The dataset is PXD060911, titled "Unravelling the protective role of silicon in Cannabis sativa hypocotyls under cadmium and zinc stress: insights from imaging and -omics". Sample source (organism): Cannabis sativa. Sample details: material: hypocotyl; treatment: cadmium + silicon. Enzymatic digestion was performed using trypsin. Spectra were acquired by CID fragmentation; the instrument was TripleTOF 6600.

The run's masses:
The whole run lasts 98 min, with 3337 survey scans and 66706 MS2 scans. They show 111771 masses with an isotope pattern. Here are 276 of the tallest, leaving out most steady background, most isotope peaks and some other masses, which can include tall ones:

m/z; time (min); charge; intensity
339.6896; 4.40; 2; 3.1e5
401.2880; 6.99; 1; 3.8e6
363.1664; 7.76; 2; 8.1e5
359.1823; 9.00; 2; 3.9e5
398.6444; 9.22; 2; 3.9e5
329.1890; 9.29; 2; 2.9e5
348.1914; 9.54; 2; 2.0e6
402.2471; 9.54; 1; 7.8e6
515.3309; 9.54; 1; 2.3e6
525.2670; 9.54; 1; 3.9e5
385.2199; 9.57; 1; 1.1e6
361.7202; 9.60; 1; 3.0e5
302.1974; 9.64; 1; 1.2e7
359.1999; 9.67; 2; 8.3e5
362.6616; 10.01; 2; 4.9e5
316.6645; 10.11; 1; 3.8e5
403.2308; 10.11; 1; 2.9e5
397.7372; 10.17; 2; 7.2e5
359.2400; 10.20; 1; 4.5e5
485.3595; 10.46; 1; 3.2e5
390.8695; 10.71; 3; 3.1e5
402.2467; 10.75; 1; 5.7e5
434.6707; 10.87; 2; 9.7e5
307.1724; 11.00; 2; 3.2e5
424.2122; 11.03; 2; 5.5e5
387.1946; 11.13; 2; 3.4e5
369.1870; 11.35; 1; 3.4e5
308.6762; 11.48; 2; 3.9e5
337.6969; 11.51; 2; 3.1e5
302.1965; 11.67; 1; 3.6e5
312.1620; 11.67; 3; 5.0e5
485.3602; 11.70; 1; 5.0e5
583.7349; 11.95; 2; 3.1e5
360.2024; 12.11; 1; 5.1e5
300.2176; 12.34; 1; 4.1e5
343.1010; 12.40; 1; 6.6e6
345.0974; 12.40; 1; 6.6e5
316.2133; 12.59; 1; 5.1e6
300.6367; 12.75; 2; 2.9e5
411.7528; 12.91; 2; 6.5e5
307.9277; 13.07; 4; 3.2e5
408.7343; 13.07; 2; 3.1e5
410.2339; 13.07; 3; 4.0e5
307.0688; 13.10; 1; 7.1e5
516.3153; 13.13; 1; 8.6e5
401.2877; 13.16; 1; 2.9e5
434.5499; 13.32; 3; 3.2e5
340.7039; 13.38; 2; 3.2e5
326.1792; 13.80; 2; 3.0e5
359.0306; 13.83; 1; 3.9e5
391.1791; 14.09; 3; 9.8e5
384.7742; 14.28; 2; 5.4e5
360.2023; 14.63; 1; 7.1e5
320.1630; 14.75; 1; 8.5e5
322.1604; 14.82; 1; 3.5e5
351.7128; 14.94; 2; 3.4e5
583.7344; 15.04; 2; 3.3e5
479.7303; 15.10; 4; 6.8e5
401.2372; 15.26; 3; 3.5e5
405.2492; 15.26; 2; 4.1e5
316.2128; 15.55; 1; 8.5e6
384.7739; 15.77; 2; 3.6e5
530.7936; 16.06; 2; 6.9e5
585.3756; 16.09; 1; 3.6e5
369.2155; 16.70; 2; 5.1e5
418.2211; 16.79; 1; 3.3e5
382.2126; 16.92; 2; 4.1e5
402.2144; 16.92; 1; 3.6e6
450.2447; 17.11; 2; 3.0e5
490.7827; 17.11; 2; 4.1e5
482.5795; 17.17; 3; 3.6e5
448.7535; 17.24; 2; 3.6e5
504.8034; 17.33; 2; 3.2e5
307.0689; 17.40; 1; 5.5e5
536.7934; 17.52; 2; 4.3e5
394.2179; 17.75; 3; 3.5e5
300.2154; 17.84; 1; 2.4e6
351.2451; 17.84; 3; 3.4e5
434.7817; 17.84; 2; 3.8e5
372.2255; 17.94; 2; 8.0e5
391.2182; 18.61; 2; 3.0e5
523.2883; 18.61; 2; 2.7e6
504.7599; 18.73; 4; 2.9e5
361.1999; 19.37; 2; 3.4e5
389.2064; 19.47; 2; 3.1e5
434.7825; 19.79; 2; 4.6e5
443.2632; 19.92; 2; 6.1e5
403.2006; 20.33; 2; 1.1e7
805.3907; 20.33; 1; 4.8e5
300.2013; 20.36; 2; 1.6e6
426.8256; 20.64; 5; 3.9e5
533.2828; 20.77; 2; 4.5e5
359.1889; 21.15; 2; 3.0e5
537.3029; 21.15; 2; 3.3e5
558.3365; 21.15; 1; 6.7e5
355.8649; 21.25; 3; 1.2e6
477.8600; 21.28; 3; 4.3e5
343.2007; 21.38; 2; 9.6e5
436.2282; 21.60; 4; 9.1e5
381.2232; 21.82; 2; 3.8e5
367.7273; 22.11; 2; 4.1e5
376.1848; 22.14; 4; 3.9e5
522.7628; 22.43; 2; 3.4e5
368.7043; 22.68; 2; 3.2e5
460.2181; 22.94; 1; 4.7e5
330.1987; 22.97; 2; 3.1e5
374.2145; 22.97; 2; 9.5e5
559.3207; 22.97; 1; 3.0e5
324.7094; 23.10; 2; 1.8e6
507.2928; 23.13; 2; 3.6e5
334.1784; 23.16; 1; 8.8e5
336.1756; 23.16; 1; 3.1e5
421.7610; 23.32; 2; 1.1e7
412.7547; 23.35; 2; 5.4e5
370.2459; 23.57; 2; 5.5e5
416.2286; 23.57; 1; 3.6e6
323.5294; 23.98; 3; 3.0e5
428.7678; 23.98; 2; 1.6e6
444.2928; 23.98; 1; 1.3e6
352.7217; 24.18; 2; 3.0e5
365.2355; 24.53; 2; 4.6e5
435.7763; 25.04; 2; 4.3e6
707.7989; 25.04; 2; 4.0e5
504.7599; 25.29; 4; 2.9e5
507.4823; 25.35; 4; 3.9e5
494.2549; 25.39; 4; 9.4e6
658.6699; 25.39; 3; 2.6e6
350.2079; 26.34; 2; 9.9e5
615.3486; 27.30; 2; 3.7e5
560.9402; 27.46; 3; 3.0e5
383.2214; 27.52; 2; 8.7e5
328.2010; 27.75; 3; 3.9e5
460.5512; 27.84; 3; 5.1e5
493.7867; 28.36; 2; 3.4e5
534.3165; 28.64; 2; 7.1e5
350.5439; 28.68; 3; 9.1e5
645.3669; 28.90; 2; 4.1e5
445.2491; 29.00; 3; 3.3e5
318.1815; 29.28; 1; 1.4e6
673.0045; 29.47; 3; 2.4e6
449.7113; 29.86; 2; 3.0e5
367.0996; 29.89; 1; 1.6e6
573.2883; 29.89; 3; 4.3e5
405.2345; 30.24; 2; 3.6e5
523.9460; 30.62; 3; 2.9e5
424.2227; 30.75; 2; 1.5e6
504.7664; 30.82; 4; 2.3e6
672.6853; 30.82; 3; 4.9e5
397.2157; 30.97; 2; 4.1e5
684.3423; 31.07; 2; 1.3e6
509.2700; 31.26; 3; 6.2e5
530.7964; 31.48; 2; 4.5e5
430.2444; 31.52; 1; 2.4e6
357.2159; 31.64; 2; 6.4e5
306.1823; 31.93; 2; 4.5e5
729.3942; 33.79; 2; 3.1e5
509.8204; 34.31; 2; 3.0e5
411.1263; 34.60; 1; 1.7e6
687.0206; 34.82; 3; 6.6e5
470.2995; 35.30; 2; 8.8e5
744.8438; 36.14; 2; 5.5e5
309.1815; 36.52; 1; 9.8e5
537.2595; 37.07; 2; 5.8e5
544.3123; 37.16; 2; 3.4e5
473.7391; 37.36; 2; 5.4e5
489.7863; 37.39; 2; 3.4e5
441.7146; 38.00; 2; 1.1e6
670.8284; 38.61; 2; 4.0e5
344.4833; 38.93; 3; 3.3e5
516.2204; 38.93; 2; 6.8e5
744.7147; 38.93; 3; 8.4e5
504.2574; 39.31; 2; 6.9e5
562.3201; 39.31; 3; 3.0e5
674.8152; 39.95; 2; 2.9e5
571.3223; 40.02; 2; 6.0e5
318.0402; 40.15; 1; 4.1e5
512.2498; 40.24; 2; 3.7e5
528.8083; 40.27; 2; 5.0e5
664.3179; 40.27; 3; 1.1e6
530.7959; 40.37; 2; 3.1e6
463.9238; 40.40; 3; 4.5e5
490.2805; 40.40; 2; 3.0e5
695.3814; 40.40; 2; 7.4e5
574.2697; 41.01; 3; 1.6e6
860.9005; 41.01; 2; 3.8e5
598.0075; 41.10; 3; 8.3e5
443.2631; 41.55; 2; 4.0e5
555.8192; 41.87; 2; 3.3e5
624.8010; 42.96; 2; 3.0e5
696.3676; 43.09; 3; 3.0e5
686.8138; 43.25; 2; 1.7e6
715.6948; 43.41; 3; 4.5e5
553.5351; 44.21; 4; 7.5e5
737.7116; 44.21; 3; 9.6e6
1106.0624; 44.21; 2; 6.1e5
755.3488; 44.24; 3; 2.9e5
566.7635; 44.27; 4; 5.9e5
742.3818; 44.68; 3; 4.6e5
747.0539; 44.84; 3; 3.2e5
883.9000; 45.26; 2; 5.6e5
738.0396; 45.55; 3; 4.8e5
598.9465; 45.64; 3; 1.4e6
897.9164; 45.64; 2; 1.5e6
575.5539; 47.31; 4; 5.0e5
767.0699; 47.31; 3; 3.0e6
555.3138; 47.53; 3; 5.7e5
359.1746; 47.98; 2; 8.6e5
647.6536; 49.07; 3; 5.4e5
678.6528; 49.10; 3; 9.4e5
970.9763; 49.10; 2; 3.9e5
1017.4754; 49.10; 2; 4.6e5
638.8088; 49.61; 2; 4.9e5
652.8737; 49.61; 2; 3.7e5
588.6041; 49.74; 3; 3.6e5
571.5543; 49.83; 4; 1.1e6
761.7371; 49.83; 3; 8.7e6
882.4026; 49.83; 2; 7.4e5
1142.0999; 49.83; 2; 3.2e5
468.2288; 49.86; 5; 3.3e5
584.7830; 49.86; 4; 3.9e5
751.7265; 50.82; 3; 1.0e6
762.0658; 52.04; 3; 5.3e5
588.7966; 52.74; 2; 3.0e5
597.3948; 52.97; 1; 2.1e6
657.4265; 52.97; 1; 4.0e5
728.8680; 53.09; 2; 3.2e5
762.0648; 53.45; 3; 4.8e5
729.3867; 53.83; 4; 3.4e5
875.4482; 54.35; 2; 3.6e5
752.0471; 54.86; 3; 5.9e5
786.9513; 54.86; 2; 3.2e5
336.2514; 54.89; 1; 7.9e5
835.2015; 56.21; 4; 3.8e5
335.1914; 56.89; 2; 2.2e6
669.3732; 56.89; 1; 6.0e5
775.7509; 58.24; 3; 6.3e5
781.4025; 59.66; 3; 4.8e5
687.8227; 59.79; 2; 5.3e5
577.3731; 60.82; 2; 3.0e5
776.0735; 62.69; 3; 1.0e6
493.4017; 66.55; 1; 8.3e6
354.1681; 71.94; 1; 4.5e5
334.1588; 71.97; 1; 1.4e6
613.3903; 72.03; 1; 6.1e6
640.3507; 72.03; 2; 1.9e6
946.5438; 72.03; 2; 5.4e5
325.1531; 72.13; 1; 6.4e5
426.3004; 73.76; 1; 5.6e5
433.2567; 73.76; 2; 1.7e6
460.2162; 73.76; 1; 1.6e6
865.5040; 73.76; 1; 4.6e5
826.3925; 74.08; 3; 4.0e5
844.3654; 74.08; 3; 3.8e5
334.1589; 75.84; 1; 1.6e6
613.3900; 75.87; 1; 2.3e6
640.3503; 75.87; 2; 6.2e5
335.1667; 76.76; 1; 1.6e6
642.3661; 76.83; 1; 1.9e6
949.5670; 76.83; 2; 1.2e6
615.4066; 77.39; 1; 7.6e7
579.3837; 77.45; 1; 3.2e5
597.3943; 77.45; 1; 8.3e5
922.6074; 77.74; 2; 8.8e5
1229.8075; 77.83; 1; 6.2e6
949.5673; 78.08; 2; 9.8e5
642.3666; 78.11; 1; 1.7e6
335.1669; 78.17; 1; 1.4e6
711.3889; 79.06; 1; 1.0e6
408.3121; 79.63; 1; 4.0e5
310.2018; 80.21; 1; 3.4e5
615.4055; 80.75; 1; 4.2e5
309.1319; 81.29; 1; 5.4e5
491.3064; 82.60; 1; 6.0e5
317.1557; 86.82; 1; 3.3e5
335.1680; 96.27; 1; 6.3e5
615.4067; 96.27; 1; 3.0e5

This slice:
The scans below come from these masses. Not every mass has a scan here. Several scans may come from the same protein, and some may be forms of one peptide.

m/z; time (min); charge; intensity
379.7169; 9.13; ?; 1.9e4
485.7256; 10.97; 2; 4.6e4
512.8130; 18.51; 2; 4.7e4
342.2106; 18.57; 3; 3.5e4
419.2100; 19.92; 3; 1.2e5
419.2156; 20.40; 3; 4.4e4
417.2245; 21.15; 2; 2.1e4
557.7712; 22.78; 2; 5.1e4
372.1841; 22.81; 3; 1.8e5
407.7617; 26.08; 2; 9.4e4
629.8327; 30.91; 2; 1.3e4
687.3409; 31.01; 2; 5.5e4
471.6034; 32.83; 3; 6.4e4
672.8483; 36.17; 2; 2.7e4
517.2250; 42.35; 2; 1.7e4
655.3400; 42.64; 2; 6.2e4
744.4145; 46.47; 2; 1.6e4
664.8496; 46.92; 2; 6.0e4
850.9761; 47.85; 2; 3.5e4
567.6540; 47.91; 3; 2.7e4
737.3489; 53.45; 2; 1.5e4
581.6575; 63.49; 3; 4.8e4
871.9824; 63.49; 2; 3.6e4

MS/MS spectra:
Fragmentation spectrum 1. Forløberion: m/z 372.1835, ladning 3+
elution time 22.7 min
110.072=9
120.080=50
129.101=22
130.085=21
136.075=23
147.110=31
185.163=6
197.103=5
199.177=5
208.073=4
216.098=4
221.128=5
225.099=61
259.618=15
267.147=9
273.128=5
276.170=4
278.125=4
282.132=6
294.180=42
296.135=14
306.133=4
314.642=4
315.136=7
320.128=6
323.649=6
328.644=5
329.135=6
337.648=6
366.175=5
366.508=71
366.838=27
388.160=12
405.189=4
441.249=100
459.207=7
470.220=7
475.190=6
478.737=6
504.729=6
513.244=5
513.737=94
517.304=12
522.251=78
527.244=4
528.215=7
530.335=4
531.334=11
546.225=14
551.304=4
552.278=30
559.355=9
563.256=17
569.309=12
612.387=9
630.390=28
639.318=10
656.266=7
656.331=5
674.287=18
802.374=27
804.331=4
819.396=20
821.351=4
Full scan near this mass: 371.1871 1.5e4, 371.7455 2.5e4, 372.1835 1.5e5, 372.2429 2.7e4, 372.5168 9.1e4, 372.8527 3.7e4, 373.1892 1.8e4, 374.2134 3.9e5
Annotated peaks: 147.110 y1 | 294.180 y2 | 441.249 y3 | 221.128 y3 2+ | 569.309 y4 | 656.331 y5 | 819.396 y6 | 478.737 y7 2+ | 522.251 y8 2+ | 296.135 b3 | 459.207 b4 | 546.225 b5 | 674.287 b6 | 337.648 b6 2+ | 821.351 b7 | 129.101 y1-H2O | 130.085 y1-NH3 | 276.170 y2-H2O | 552.278 y4-NH3 | 639.318 y5-NH3 | 802.374 y6-NH3 | 470.220 y7-NH3 2+ | 513.244 y8-H2O 2+ | 513.737 y8-NH3 2+ | 278.125 b3-H2O | 528.215 b5-H2O | 656.266 b6-H2O | 328.644 b6-H2O 2+ | 329.135 b6-NH3 2+ | 804.331 b7-NH3 | 366.175 precursor-H2O 3+ | 366.508 precursor-NH3 3+ | 197.103 int(SH-CO) | 216.098 int(SQ) | 225.099 int(SH) | 388.160 int(SHY) | 475.190 int(SHYS) | 110.072 imm(H) | 120.080 imm(F) | 136.075 imm(Y)
Assignment: ASHYSQFFK (99%)

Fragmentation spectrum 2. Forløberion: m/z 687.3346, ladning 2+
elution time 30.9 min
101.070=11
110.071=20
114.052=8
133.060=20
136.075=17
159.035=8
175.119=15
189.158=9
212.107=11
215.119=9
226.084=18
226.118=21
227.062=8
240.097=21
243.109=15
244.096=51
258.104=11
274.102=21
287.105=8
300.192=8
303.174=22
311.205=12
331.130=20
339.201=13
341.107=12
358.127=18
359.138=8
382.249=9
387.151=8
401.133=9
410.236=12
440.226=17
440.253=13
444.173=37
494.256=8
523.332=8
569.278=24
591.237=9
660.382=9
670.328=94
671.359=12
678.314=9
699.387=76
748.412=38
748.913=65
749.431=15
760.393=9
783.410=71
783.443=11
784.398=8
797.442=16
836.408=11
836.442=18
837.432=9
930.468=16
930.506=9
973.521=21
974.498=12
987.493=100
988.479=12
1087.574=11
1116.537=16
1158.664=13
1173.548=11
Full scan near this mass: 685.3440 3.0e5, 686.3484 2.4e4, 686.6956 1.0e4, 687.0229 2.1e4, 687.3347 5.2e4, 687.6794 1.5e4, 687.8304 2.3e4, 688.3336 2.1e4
Annotated peaks: 175.119 y1 | 303.174 y2 | 569.278 y4 | 670.328 y5 | 783.410 y6 | 930.468 y7 | 987.493 y8 | 494.256 y8 2+ | 1116.537 y9 | 1173.548 y10 | 258.104 b3 | 387.151 b4 | 444.173 b5 | 591.237 b6 | 240.097 b3-H2O | 678.314 precursor-H2O 2+ | 274.102 int(SGE) | 101.070 imm(Q) | 110.071 imm(H)
Assignment: (+42.01)-ASGEGFLTEHQR (99%)

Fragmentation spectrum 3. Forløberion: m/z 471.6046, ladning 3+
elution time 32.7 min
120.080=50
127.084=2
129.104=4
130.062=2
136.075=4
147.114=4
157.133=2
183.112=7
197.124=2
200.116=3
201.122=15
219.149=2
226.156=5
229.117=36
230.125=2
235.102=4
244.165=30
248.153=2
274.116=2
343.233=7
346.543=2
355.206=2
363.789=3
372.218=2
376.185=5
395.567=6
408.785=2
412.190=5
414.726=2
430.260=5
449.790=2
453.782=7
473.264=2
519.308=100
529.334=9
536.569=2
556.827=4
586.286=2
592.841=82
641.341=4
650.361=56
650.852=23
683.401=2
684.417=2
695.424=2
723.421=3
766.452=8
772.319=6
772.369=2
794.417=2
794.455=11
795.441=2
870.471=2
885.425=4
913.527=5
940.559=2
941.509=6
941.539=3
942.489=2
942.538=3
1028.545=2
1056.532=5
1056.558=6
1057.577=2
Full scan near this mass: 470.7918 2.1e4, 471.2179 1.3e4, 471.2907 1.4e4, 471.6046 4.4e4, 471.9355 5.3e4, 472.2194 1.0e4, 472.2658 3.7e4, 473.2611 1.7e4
Annotated peaks: 147.114 y1 | 244.165 y2 | 372.218 y4 | 473.264 y5 | 683.401 y7 | 940.559 y9 | 519.308 y10 2+ | 346.543 y10 3+ | 592.841 y11 2+ | 650.361 y12 2+ | 229.117 b2 | 376.185 b3 | 226.156 y2-H2O | 641.341 y12-H2O 2+ | 201.122 a2 | 355.206 int(PTR) | 120.080 imm(F)
Assignment: LDFPTRPLTGAPK (99%)

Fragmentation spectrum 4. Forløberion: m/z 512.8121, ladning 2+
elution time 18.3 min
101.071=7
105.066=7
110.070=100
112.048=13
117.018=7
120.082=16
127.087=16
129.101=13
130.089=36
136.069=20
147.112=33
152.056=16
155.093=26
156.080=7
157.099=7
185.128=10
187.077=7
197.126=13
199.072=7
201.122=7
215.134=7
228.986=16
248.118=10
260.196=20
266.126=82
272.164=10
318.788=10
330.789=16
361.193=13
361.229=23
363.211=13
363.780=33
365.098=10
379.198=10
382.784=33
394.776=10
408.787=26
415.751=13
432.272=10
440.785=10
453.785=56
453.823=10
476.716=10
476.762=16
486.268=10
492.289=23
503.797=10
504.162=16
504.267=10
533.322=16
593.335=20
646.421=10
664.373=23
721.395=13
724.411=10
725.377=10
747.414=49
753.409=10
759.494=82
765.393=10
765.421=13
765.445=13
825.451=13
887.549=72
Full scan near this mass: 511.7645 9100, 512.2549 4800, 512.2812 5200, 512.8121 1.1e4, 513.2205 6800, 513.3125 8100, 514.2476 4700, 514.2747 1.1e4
Annotated peaks: 147.112 y1 | 260.196 y2 | 533.322 y5 | 759.494 y7 | 887.549 y8 | 266.126 b2 | 492.289 b4 | 593.335 b5 | 664.373 b6 | 765.421 b7 | 129.101 y1-H2O | 130.089 y1-NH3 | 361.193 b3-H2O | 747.414 b7-H2O | 503.797 precursor-H2O 2+ | 101.071 imm(Q) | 110.070 imm(H)
Assignment: HQLITATIK (99%)

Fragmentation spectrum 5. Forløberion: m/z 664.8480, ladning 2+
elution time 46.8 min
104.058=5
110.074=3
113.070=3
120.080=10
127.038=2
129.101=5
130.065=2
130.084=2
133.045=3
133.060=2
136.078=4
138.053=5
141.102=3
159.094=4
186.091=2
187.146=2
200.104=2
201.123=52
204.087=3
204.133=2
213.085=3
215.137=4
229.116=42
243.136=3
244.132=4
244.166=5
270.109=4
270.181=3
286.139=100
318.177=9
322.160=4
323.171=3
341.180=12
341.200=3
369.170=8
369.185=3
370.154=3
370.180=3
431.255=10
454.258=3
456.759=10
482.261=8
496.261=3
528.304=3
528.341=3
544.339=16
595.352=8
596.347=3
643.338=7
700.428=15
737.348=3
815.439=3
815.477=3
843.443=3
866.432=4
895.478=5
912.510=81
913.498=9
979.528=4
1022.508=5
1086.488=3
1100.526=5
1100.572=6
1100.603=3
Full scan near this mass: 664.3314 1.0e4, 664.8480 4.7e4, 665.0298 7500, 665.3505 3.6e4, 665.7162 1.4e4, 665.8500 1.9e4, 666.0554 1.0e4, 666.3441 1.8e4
Annotated peaks: 204.133 y2 | 318.177 y3 | 431.255 y4 | 544.339 y5 | 700.428 y7 | 815.477 y8 | 912.510 y9 | 456.759 y9 2+ | 1100.572 y11 | 229.116 b2 | 286.139 b3 | 129.101 y1-H2O | 130.084 y1-NH3 | 895.478 y9-NH3 | 201.123 a2 | 213.085 int(PD) | 270.109 int(PDG) | 270.181 int(GVL) | 482.261 int(PDGVL)
Assignment: DLGMPDGVLINGK (99%)

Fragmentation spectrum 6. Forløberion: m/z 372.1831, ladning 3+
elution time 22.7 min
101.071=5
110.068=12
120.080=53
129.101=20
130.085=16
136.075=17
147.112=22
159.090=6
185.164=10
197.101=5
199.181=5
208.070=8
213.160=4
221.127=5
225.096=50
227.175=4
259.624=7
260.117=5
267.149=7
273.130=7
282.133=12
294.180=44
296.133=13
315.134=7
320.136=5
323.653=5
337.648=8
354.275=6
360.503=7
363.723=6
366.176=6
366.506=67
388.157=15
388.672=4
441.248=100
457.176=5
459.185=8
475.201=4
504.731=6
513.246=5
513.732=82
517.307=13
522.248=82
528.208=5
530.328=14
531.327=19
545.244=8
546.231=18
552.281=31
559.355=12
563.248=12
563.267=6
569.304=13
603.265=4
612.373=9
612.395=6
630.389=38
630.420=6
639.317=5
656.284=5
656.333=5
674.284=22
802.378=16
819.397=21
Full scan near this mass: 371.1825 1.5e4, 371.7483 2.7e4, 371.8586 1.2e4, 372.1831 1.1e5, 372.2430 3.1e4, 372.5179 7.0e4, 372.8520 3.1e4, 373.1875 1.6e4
Same precursor as scan 1 and at about the same time. Shared peaks include that scan's y1, y2, y3, y3 2+, y4, y5, y6 and y8 2+.
Annotated peaks: 147.112 y1 | 294.180 y2 | 441.248 y3 | 221.127 y3 2+ | 569.304 y4 | 656.333 y5 | 819.397 y6 | 522.248 y8 2+ | 296.133 b3 | 546.231 b5 | 674.284 b6 | 337.648 b6 2+ | 129.101 y1-H2O | 130.085 y1-NH3 | 552.281 y4-NH3 | 639.317 y5-NH3 | 802.378 y6-NH3 | 513.246 y8-H2O 2+ | 513.732 y8-NH3 2+ | 366.176 precursor-H2O 3+ | 366.506 precursor-NH3 3+ | 197.101 int(SH-CO) | 225.096 int(SH) | 388.157 int(SHY) | 101.071 imm(Q) | 110.068 imm(H) | 120.080 imm(F) | 136.075 imm(Y)
Assignment: ASHYSQFFK (99%)

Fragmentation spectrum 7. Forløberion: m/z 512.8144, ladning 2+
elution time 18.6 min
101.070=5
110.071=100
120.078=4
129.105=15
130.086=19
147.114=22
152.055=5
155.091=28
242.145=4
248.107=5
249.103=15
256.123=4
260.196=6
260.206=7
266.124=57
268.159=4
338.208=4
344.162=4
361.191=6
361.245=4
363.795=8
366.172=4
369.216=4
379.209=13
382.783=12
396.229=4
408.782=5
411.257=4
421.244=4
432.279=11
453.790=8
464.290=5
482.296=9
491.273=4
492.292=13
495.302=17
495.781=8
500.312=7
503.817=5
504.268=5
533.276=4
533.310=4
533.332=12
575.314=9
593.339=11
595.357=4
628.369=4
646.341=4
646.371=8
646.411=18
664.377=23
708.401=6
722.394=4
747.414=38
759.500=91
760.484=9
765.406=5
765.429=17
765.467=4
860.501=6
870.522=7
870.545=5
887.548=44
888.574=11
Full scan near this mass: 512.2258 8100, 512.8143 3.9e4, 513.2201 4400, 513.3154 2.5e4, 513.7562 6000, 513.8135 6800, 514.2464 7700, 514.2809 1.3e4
The same precursor as scan 4 and at about the same time. Recurring here: scan 4's b5, b6, b7, y1, y2, y5, y7 and y8.
Annotated peaks: 147.114 y1 | 260.196 y2 | 361.245 y3 | 432.279 y4 | 533.332 y5 | 646.411 y6 | 759.500 y7 | 887.548 y8 | 266.124 b2 | 379.209 b3 | 492.292 b4 | 593.339 b5 | 664.377 b6 | 765.429 b7 | 130.086 y1-NH3 | 870.522 y8-NH3 | 646.371 b6-H2O | 747.414 b7-H2O | 860.501 b8-H2O | 101.070 imm(Q) | 110.071 imm(H)
Assignment: HQLITATIK (99%)

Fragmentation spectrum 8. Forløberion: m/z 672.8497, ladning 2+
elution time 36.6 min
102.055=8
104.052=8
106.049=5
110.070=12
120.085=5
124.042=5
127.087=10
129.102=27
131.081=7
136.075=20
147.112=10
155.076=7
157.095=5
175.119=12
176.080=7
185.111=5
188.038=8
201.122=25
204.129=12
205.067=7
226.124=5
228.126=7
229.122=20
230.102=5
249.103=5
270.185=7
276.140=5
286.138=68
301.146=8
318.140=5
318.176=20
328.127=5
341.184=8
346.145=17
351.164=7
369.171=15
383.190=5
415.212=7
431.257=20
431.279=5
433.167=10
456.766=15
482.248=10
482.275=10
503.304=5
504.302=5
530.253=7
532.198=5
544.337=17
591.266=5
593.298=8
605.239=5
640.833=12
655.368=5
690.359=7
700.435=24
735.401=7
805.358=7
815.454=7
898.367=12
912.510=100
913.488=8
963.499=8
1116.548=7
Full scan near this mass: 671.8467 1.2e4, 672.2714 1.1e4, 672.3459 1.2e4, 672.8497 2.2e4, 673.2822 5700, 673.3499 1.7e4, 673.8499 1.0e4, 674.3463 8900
Compared with scan 5, this peptide measures about 16.00 Da heavier. Shared peaks include that scan's b2, b3, y3, y4, y5, y7, y9 and y9 2+.
Annotated peaks: 147.112 y1 | 318.176 y3 | 431.257 y4 | 544.337 y5 | 700.435 y7 | 815.454 y8 | 912.510 y9 | 456.766 y9 2+ | 1116.548 y11 | 229.122 b2 | 286.138 b3 | 433.167 b4 | 129.102 y1-H2O | 301.146 y3-NH3 | 201.122 a2 | 157.095 int(GV) | 104.052 imm(M)
Assignment: DLGM(+15.99)PDGVLINGK (99%)

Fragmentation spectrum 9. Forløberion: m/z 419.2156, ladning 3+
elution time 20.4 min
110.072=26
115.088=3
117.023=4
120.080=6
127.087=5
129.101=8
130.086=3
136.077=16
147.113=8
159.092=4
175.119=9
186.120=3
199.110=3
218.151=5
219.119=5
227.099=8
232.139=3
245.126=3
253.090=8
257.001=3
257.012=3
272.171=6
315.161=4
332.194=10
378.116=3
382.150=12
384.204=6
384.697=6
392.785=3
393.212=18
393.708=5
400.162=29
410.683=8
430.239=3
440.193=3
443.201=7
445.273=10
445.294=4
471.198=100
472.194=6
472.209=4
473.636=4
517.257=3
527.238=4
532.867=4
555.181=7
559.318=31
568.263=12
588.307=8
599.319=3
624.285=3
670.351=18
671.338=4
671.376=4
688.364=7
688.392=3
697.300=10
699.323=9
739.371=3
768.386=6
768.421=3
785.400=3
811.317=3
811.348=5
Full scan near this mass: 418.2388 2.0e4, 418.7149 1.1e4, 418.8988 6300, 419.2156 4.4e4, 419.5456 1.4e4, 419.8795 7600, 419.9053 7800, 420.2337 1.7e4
Annotated peaks: 147.113 y1 | 218.151 y2 | 332.194 y3 | 445.273 y4 | 559.318 y5 | 688.364 y6 | 393.212 y7 2+ | 253.090 b2 | 400.162 b3 | 471.198 b4 | 697.300 b6 | 811.348 b7 | 129.101 y1-H2O | 130.086 y1-NH3 | 315.161 y3-NH3 | 670.351 y6-H2O | 671.338 y6-NH3 | 768.386 y7-NH3 | 384.204 y7-H2O 2+ | 384.697 y7-NH3 2+ | 382.150 b3-H2O | 227.099 b4-H2O 2+ | 110.072 imm(H) | 120.080 imm(F)
Assignment: HDFAPENLNAK (90%)

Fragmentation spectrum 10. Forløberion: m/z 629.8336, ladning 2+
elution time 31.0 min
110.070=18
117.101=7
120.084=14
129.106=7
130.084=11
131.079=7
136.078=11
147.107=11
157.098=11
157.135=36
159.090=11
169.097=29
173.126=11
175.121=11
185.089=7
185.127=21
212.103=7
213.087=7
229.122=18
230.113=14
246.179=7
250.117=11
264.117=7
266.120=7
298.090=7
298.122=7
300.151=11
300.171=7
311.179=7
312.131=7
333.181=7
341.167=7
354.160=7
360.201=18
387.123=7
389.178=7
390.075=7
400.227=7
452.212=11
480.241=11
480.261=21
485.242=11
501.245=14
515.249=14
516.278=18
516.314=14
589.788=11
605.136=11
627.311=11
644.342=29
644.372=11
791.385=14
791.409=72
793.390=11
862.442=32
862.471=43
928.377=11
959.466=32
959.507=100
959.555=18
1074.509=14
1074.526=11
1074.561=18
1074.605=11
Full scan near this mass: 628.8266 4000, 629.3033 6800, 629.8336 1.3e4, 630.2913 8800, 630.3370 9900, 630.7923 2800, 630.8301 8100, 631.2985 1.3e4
Annotated peaks: 175.121 y1 | 360.201 y3 | 516.278 y5 | 644.342 y6 | 791.409 y7 | 862.442 y8 | 959.507 y9 | 480.261 y9 2+ | 1074.526 y10 | 185.127 b2 | 300.151 b3 | 627.311 y6-NH3 | 157.135 a2 | 501.245 int(PAFQG)
Assignment: ALDPAFQGVGQR (99%)

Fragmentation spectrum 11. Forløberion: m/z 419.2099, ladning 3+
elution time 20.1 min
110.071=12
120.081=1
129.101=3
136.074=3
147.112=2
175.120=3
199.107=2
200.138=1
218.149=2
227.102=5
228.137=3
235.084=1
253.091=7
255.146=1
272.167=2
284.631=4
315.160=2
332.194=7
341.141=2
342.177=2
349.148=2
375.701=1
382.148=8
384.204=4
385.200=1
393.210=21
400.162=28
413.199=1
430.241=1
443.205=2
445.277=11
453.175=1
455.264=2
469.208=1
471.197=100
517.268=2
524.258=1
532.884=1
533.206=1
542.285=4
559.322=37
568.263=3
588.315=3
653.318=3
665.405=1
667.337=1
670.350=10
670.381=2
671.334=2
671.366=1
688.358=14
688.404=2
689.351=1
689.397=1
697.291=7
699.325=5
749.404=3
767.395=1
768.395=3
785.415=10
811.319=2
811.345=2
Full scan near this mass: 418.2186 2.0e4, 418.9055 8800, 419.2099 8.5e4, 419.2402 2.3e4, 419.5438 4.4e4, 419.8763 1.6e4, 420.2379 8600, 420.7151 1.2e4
Same precursor as scan 9 and at about the same time. The peaks in common include scan 9's b7, y1, y2, y3, y4, y5, y6 and y7 2+.
Annotated peaks: 147.112 y1 | 218.149 y2 | 332.194 y3 | 445.277 y4 | 559.322 y5 | 688.358 y6 | 785.415 y7 | 393.210 y7 2+ | 253.091 b2 | 400.162 b3 | 471.197 b4 | 284.631 b5 2+ | 697.291 b6 | 349.148 b6 2+ | 811.345 b7 | 129.101 y1-H2O | 200.138 y2-H2O | 315.160 y3-NH3 | 542.285 y5-NH3 | 670.350 y6-H2O | 671.334 y6-NH3 | 767.395 y7-H2O | 768.395 y7-NH3 | 384.204 y7-H2O 2+ | 235.084 b2-H2O | 382.148 b3-H2O | 227.102 b4-H2O 2+ | 443.205 a4 | 413.199 precursor-H2O 3+ | 342.177 int(NLN) | 110.071 imm(H) | 120.081 imm(F)
Assignment: HDFAPENLNAK (99%)

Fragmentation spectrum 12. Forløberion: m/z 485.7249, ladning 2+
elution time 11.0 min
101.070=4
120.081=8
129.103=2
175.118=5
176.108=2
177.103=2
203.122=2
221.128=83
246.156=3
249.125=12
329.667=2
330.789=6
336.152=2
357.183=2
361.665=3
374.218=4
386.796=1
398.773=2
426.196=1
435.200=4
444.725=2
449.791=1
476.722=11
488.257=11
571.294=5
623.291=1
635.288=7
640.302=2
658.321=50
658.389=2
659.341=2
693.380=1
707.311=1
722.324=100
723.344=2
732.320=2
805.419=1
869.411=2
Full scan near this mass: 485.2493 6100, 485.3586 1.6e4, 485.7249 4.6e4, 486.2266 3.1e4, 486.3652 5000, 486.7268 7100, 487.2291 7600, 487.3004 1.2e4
Annotated peaks: 175.118 y1 | 246.156 y2 | 374.218 y3 | 488.257 y4 | 635.288 y5 | 722.324 y6 | 361.665 y6 2+ | 435.200 y7 2+ | 249.125 b2 | 336.152 b3 | 357.183 y3-NH3 | 571.294 y5-CH4SO | 658.321 y6-CH4SO | 329.667 y6-CH4SO 2+ | 426.196 y7-H2O 2+ | 221.128 a2 | 476.722 precursor-H2O 2+ | 101.070 imm(Q) | 120.081 imm(F)
Assignment: TFSM(+15.99)NQAR (99%)

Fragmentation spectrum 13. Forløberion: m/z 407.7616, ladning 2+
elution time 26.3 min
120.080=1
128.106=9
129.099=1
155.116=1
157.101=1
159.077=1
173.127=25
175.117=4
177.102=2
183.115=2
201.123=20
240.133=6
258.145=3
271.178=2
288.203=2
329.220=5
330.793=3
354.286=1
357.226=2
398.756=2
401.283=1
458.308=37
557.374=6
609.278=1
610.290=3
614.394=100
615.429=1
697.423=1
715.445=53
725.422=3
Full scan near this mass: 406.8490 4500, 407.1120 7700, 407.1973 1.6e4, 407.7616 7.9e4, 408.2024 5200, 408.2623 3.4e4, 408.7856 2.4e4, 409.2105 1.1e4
Annotated peaks: 175.117 y1 | 288.203 y2 | 401.283 y3 | 458.308 y4 | 557.374 y5 | 614.394 y6 | 715.445 y7 | 201.123 b2 | 258.145 b3 | 271.178 y2-NH3 | 697.423 y7-H2O | 183.115 b2-H2O | 240.133 b3-H2O | 173.127 a2 | 398.756 precursor-H2O 2+ | 159.077 int(TG)
Assignment: VTGVGILR (99%)

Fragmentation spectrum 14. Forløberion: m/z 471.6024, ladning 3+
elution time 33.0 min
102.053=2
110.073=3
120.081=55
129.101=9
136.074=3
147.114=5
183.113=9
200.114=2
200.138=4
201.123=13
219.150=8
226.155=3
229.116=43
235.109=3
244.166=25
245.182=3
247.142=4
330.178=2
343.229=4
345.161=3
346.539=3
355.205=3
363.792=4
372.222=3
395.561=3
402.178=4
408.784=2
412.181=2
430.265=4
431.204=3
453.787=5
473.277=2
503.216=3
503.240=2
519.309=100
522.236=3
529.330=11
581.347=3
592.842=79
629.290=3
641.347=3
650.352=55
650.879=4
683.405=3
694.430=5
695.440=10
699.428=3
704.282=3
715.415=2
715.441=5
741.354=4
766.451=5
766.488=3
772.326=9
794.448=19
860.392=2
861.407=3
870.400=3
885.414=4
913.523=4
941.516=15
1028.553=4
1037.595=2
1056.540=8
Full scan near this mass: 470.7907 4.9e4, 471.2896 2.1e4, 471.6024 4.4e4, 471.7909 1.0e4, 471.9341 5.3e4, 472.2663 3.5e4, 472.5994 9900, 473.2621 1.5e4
The same precursor as scan 3 and at about the same time. Shared peaks include scan 3's y1, y2, y4, y7, y10 2+, y10 3+, y11 2+ and y12 2+.
Annotated peaks: 147.114 y1 | 244.166 y2 | 372.222 y4 | 473.277 y5 | 683.405 y7 | 1037.595 y10 | 519.309 y10 2+ | 346.539 y10 3+ | 592.842 y11 2+ | 395.561 y11 3+ | 650.352 y12 2+ | 229.116 b2 | 129.101 y1-H2O | 226.155 y2-H2O | 641.347 y12-H2O 2+ | 201.123 a2 | 355.205 int(PTR) | 120.081 imm(F)
Assignment: LDFPTRPLTGAPK (99%)

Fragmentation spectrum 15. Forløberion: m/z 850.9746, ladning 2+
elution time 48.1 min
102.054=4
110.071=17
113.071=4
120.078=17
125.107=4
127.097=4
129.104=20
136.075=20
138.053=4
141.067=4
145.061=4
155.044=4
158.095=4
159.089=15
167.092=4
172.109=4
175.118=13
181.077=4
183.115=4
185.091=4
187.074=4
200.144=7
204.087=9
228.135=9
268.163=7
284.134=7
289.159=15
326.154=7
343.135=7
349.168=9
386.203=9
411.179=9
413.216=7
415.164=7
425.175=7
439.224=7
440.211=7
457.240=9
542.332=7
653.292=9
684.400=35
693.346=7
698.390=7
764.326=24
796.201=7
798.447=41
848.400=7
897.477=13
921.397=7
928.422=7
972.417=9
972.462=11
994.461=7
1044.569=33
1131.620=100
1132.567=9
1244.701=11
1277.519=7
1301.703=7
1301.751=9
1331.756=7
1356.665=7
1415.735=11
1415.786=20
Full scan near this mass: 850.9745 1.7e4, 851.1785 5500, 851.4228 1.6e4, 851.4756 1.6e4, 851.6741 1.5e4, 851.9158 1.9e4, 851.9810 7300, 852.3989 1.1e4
Annotated peaks: 175.118 y1 | 684.400 y6 | 798.447 y7 | 1044.569 y9 | 1131.620 y10 | 1244.701 y11 | 1301.703 y12 | 1415.786 y13 | 457.240 b5 | 158.095 y1-NH3 | 268.163 b3-H2O | 439.224 b5-H2O | 440.211 b5-NH3 | 228.135 int(LN) | 386.203 int(TLNG) | 120.078 imm(F)
Assignment: ATLNGISFVNPTTPIR (99%)

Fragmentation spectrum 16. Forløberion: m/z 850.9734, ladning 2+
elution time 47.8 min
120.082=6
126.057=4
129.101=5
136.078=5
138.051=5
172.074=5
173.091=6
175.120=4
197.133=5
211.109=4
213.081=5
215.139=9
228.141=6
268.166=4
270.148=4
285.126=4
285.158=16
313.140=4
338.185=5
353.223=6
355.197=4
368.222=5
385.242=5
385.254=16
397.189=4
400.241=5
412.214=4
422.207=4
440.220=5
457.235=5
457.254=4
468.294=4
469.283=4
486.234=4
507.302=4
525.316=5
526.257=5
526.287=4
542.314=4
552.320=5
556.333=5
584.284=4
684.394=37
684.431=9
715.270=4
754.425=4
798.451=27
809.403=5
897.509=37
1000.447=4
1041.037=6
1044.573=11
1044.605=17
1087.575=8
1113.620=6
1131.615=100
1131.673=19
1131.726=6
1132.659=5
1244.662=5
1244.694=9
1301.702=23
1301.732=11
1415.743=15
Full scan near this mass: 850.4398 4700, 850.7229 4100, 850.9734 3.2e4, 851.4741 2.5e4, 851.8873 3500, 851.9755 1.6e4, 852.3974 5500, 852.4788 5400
The same precursor as scan 15 and at about the same time. The peaks in common include that scan's b5, y1, y6, y7, y9, y10 and y11.
Annotated peaks: 175.120 y1 | 385.254 y3 | 684.394 y6 | 798.451 y7 | 897.509 y8 | 1044.573 y9 | 1131.615 y10 | 1244.694 y11 | 1301.732 y12 | 1415.743 y13 | 173.091 b2 | 457.235 b5 | 368.222 y3-NH3 | 468.294 y4-H2O | 469.283 y4-NH3 | 1113.620 y10-H2O | 268.166 b3-H2O | 440.220 b5-NH3 | 552.320 b6-H2O | 215.139 int(TL) | 120.082 imm(F)
Assignment: ATLNGISFVNPTTPIR (99%)

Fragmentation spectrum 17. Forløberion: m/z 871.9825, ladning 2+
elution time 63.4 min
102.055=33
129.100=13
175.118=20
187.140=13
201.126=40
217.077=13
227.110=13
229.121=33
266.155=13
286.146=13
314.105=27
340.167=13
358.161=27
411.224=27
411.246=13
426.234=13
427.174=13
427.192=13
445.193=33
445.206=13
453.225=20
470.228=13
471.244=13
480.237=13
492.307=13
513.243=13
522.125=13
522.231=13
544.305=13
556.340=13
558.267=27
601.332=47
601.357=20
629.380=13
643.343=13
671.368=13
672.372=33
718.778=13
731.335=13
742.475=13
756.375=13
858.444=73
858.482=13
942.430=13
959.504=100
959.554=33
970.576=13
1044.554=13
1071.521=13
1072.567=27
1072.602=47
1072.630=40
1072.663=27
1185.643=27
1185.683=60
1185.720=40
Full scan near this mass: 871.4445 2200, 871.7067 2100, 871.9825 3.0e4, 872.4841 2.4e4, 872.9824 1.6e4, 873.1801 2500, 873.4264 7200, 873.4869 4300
Annotated peaks: 175.118 y1 | 601.332 y5 | 672.372 y6 | 858.444 y7 | 959.504 y8 | 1072.602 y9 | 1185.683 y10 | 229.121 b2 | 358.161 b3 | 445.193 b4 | 558.267 b5 | 671.368 b6 | 286.146 y2-NH3 | 471.244 y8-H2O 2+ | 201.126 a2 | 102.055 imm(E)
Assignment: LDESLLITWAGIQQR (99%)

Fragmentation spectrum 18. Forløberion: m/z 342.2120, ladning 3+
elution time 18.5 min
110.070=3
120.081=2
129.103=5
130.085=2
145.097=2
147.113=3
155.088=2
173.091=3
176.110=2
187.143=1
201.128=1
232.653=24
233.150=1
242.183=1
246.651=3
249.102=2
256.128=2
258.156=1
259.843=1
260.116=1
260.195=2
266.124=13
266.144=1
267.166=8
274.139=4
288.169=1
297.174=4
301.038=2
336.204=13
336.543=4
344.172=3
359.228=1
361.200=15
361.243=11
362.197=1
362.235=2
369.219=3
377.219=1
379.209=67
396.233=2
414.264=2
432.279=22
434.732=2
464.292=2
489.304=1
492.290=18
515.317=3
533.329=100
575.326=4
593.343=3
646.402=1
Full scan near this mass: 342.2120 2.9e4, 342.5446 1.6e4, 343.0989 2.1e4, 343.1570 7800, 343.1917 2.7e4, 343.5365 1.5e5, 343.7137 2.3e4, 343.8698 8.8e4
Same neutral mass as scan 7, at another charge and at about the same time. Recurring here: that scan's b4, b5, y1, y2, y3, y4, y5 and y6.
Annotated peaks: 147.113 y1 | 260.195 y2 | 361.243 y3 | 432.279 y4 | 533.329 y5 | 267.166 y5 2+ | 646.402 y6 | 266.124 b2 | 379.209 b3 | 492.290 b4 | 246.651 b4 2+ | 593.343 b5 | 297.174 b5 2+ | 129.103 y1-H2O | 130.085 y1-NH3 | 414.264 y4-H2O | 515.317 y5-H2O | 249.102 b2-NH3 | 361.200 b3-H2O | 575.326 b5-H2O | 288.169 b5-H2O 2+ | 336.204 precursor-H2O 3+ | 145.097 int(TA-CO) | 173.091 int(TA) | 256.128 int(TAT-H2O) | 274.139 int(TAT) | 110.070 imm(H)
Assignment: HQLITATIK (99%)

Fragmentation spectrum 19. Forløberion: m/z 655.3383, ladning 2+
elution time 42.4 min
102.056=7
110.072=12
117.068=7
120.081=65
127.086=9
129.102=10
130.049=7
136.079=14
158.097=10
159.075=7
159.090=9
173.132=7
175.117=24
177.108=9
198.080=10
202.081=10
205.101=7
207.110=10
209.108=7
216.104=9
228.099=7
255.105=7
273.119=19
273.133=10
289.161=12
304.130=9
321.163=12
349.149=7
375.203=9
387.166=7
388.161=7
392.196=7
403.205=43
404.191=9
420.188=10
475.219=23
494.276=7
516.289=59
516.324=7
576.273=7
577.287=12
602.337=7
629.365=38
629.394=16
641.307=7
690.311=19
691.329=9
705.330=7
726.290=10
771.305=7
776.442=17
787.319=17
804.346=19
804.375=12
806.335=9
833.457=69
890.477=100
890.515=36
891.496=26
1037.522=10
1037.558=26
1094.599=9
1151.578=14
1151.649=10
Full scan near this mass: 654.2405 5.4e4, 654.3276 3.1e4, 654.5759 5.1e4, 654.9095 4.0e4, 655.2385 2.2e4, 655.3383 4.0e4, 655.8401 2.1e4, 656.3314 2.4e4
Annotated peaks: 175.117 y1 | 289.161 y2 | 403.205 y3 | 516.289 y4 | 629.365 y5 | 776.442 y6 | 833.457 y7 | 890.477 y8 | 1037.558 y9 | 1151.578 y11 | 159.075 b2 | 273.119 b4 | 420.188 b5 | 255.105 b4-H2O | 202.081 int(SGG) | 349.149 int(SGGF) | 375.203 int(GGFI) | 120.081 imm(F)
Assignment: ASGGFGGFIINNR (99%)

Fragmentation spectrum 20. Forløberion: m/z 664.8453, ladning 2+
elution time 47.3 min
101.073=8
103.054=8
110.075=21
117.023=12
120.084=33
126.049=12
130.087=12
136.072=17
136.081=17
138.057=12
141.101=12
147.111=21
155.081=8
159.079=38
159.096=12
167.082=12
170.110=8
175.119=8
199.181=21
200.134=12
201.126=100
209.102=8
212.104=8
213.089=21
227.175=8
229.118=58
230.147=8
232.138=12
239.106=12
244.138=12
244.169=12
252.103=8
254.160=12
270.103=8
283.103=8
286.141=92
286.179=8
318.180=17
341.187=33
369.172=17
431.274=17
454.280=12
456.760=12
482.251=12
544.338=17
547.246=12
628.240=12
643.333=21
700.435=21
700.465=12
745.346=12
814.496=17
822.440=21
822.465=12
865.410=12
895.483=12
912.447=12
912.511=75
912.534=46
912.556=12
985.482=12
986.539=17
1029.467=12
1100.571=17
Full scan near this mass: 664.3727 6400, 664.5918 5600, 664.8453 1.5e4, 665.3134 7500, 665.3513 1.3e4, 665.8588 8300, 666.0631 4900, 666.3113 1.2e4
Same precursor as scan 5. Shared peaks include that scan's b2, b3, y3, y5, y7, y9, y9 2+ and y11.
Annotated peaks: 147.111 y1 | 318.180 y3 | 544.338 y5 | 700.435 y7 | 912.511 y9 | 456.760 y9 2+ | 1100.571 y11 | 229.118 b2 | 286.141 b3 | 130.087 y1-NH3 | 895.483 y9-NH3 | 201.126 a2
Assignment: DLGMPDGVLINGK (98%)

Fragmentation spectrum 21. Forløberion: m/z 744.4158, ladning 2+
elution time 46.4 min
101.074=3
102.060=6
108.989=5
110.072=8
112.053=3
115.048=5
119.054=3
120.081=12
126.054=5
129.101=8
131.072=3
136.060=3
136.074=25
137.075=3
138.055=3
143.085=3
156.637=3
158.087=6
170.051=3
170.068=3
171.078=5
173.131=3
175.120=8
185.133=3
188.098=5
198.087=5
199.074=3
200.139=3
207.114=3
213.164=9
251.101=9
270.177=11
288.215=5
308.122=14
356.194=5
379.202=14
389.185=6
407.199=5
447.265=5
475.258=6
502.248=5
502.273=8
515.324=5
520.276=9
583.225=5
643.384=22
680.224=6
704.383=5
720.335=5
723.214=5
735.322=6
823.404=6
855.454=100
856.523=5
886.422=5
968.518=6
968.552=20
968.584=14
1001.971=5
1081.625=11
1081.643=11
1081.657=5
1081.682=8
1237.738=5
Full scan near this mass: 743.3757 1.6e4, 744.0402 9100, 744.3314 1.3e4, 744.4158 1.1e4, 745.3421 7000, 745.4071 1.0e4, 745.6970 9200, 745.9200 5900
Annotated peaks: 175.120 y1 | 515.324 y5 | 643.384 y6 | 855.454 y8 | 968.552 y9 | 1081.643 y10 | 1237.738 y12 | 251.101 b2 | 308.122 b3 | 407.199 b4 | 520.276 b5 | 389.185 b4-H2O | 502.273 b5-H2O | 356.194 int(QGVA) | 136.074 imm(Y) | 137.075 imm(Y) 13C
Assignment: SYGVLIPDQGVALR (99%)

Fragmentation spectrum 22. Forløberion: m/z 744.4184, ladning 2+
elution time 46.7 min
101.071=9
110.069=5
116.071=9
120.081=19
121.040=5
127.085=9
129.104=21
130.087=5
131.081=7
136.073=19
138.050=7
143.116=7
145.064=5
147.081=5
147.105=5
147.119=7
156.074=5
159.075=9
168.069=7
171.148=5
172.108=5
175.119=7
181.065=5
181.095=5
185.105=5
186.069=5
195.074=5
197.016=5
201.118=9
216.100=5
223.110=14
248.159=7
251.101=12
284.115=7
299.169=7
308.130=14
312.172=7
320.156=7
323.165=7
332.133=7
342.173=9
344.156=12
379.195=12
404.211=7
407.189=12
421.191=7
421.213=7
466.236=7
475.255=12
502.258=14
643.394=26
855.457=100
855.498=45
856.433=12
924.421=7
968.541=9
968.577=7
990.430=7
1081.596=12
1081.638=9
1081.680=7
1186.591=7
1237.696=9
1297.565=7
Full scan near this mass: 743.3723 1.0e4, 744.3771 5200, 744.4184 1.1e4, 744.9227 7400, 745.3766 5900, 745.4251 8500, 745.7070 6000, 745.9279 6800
Same precursor as scan 21 and at about the same time. The peaks in common include scan 21's b2, b3, b4, y1, y6, y8, y9 and y10.
Annotated peaks: 175.119 y1 | 643.394 y6 | 855.457 y8 | 968.541 y9 | 1081.638 y10 | 251.101 b2 | 308.130 b3 | 407.189 b4 | 502.258 b5-H2O | 223.110 a2 | 379.195 a4 | 320.156 int(YGV) | 101.071 imm(Q) | 136.073 imm(Y)
Assignment: SYGVLIPDQGVALR (99%)

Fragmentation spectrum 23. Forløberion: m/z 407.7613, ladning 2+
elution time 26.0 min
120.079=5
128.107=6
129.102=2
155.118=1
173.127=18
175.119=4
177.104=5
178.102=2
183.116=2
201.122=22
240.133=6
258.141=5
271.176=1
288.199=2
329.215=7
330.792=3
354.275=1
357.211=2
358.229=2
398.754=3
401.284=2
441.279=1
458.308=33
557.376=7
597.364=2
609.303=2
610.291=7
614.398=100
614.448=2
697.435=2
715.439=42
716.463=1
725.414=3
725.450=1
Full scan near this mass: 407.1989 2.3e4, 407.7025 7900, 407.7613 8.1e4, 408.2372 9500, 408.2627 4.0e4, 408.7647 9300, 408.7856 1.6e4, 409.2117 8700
The same precursor as scan 13 and at about the same time. Shared peaks include scan 13's b3, y1, y2, y3, y4, y5, y6 and y7.
Annotated peaks: 175.119 y1 | 288.199 y2 | 401.284 y3 | 458.308 y4 | 557.376 y5 | 614.398 y6 | 715.439 y7 | 358.229 y7 2+ | 201.122 b2 | 258.141 b3 | 357.211 b4 | 271.176 y2-NH3 | 441.279 y4-NH3 | 597.364 y6-NH3 | 697.435 y7-H2O | 183.116 b2-H2O | 240.133 b3-H2O | 173.127 a2 | 329.215 a4 | 398.754 precursor-H2O 2+
Assignment: VTGVGILR (99%)

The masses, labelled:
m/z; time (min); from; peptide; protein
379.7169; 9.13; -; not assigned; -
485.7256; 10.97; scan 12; TFSM(+15.99)NQAR; Monocopper oxidase-like protein SKU5 (A0A803PM57)
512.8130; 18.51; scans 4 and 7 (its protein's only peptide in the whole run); HQLITATIK; 23 kDa subunit of oxygen evolving system of photosystem II (A0A803QLG8) (rests on one peptide)
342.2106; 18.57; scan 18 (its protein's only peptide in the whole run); HQLITATIK; 23 kDa subunit of oxygen evolving system of photosystem II (A0A803QLG8) (rests on one peptide)
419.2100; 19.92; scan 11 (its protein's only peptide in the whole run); HDFAPENLNAK; Cytochrome b561 and DOMON domain-containing protein (A0A7J6GJW6) (rests on one peptide)
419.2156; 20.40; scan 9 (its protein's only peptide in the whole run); HDFAPENLNAK; Cytochrome b561 and DOMON domain-containing protein (A0A7J6GJW6) (rests on one peptide)
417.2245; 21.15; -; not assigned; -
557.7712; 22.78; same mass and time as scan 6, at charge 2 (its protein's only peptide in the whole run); ASHYSQFFK; Osmotin-like protein (A0A803R531) (rests on one peptide)
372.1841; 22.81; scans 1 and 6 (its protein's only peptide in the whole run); ASHYSQFFK; Osmotin-like protein (A0A803R531) (rests on one peptide)
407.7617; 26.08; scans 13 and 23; VTGVGILR; Monocopper oxidase-like protein SKU5 (A0A803PM57)
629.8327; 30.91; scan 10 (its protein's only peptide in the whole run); ALDPAFQGVGQR; HP domain-containing protein (A0A803P6R3) (rests on one peptide)
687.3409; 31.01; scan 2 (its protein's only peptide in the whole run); (+42.01)-ASGEGFLTEHQR; MI domain-containing protein (A0A7J6FJ45) (rests on one peptide)
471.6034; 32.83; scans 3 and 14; LDFPTRPLTGAPK; Monocopper oxidase-like protein SKU5 (A0A803PM57)
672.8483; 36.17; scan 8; DLGM(+15.99)PDGVLINGK; Monocopper oxidase-like protein SKU5 (A0A803PM57)
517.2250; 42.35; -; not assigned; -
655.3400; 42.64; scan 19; ASGGFGGFIINNR; Monocopper oxidase-like protein SKU5 (A0A803PM57)
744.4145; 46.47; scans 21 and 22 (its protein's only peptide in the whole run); SYGVLIPDQGVALR; thioredoxin-dependent peroxiredoxin (A0A7J6HQF1) (rests on one peptide)
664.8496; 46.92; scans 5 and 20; DLGMPDGVLINGK; Monocopper oxidase-like protein SKU5 (A0A803PM57)
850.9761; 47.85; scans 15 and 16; ATLNGISFVNPTTPIR; Monocopper oxidase-like protein SKU5 (A0A803PM57)
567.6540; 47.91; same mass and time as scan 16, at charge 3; ATLNGISFVNPTTPIR; Monocopper oxidase-like protein SKU5 (A0A803PM57)
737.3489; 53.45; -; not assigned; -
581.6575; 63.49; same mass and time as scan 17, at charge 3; LDESLLITWAGIQQR; Monocopper oxidase-like protein SKU5 (A0A803PM57)
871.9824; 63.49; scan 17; LDESLLITWAGIQQR; Monocopper oxidase-like protein SKU5 (A0A803PM57)

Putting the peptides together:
- Scans 3, 5, 8, 12, 13, 14, 15, 16, 17, 19, 20 and 23: 7 peptides of Monocopper oxidase-like protein SKU5 (LOC115716038, A0A803PM57). These scans cover residues 78-92, 137-149, 187-199, 305-312, 335-342, 388-403 and 416-428 of its 594 residues.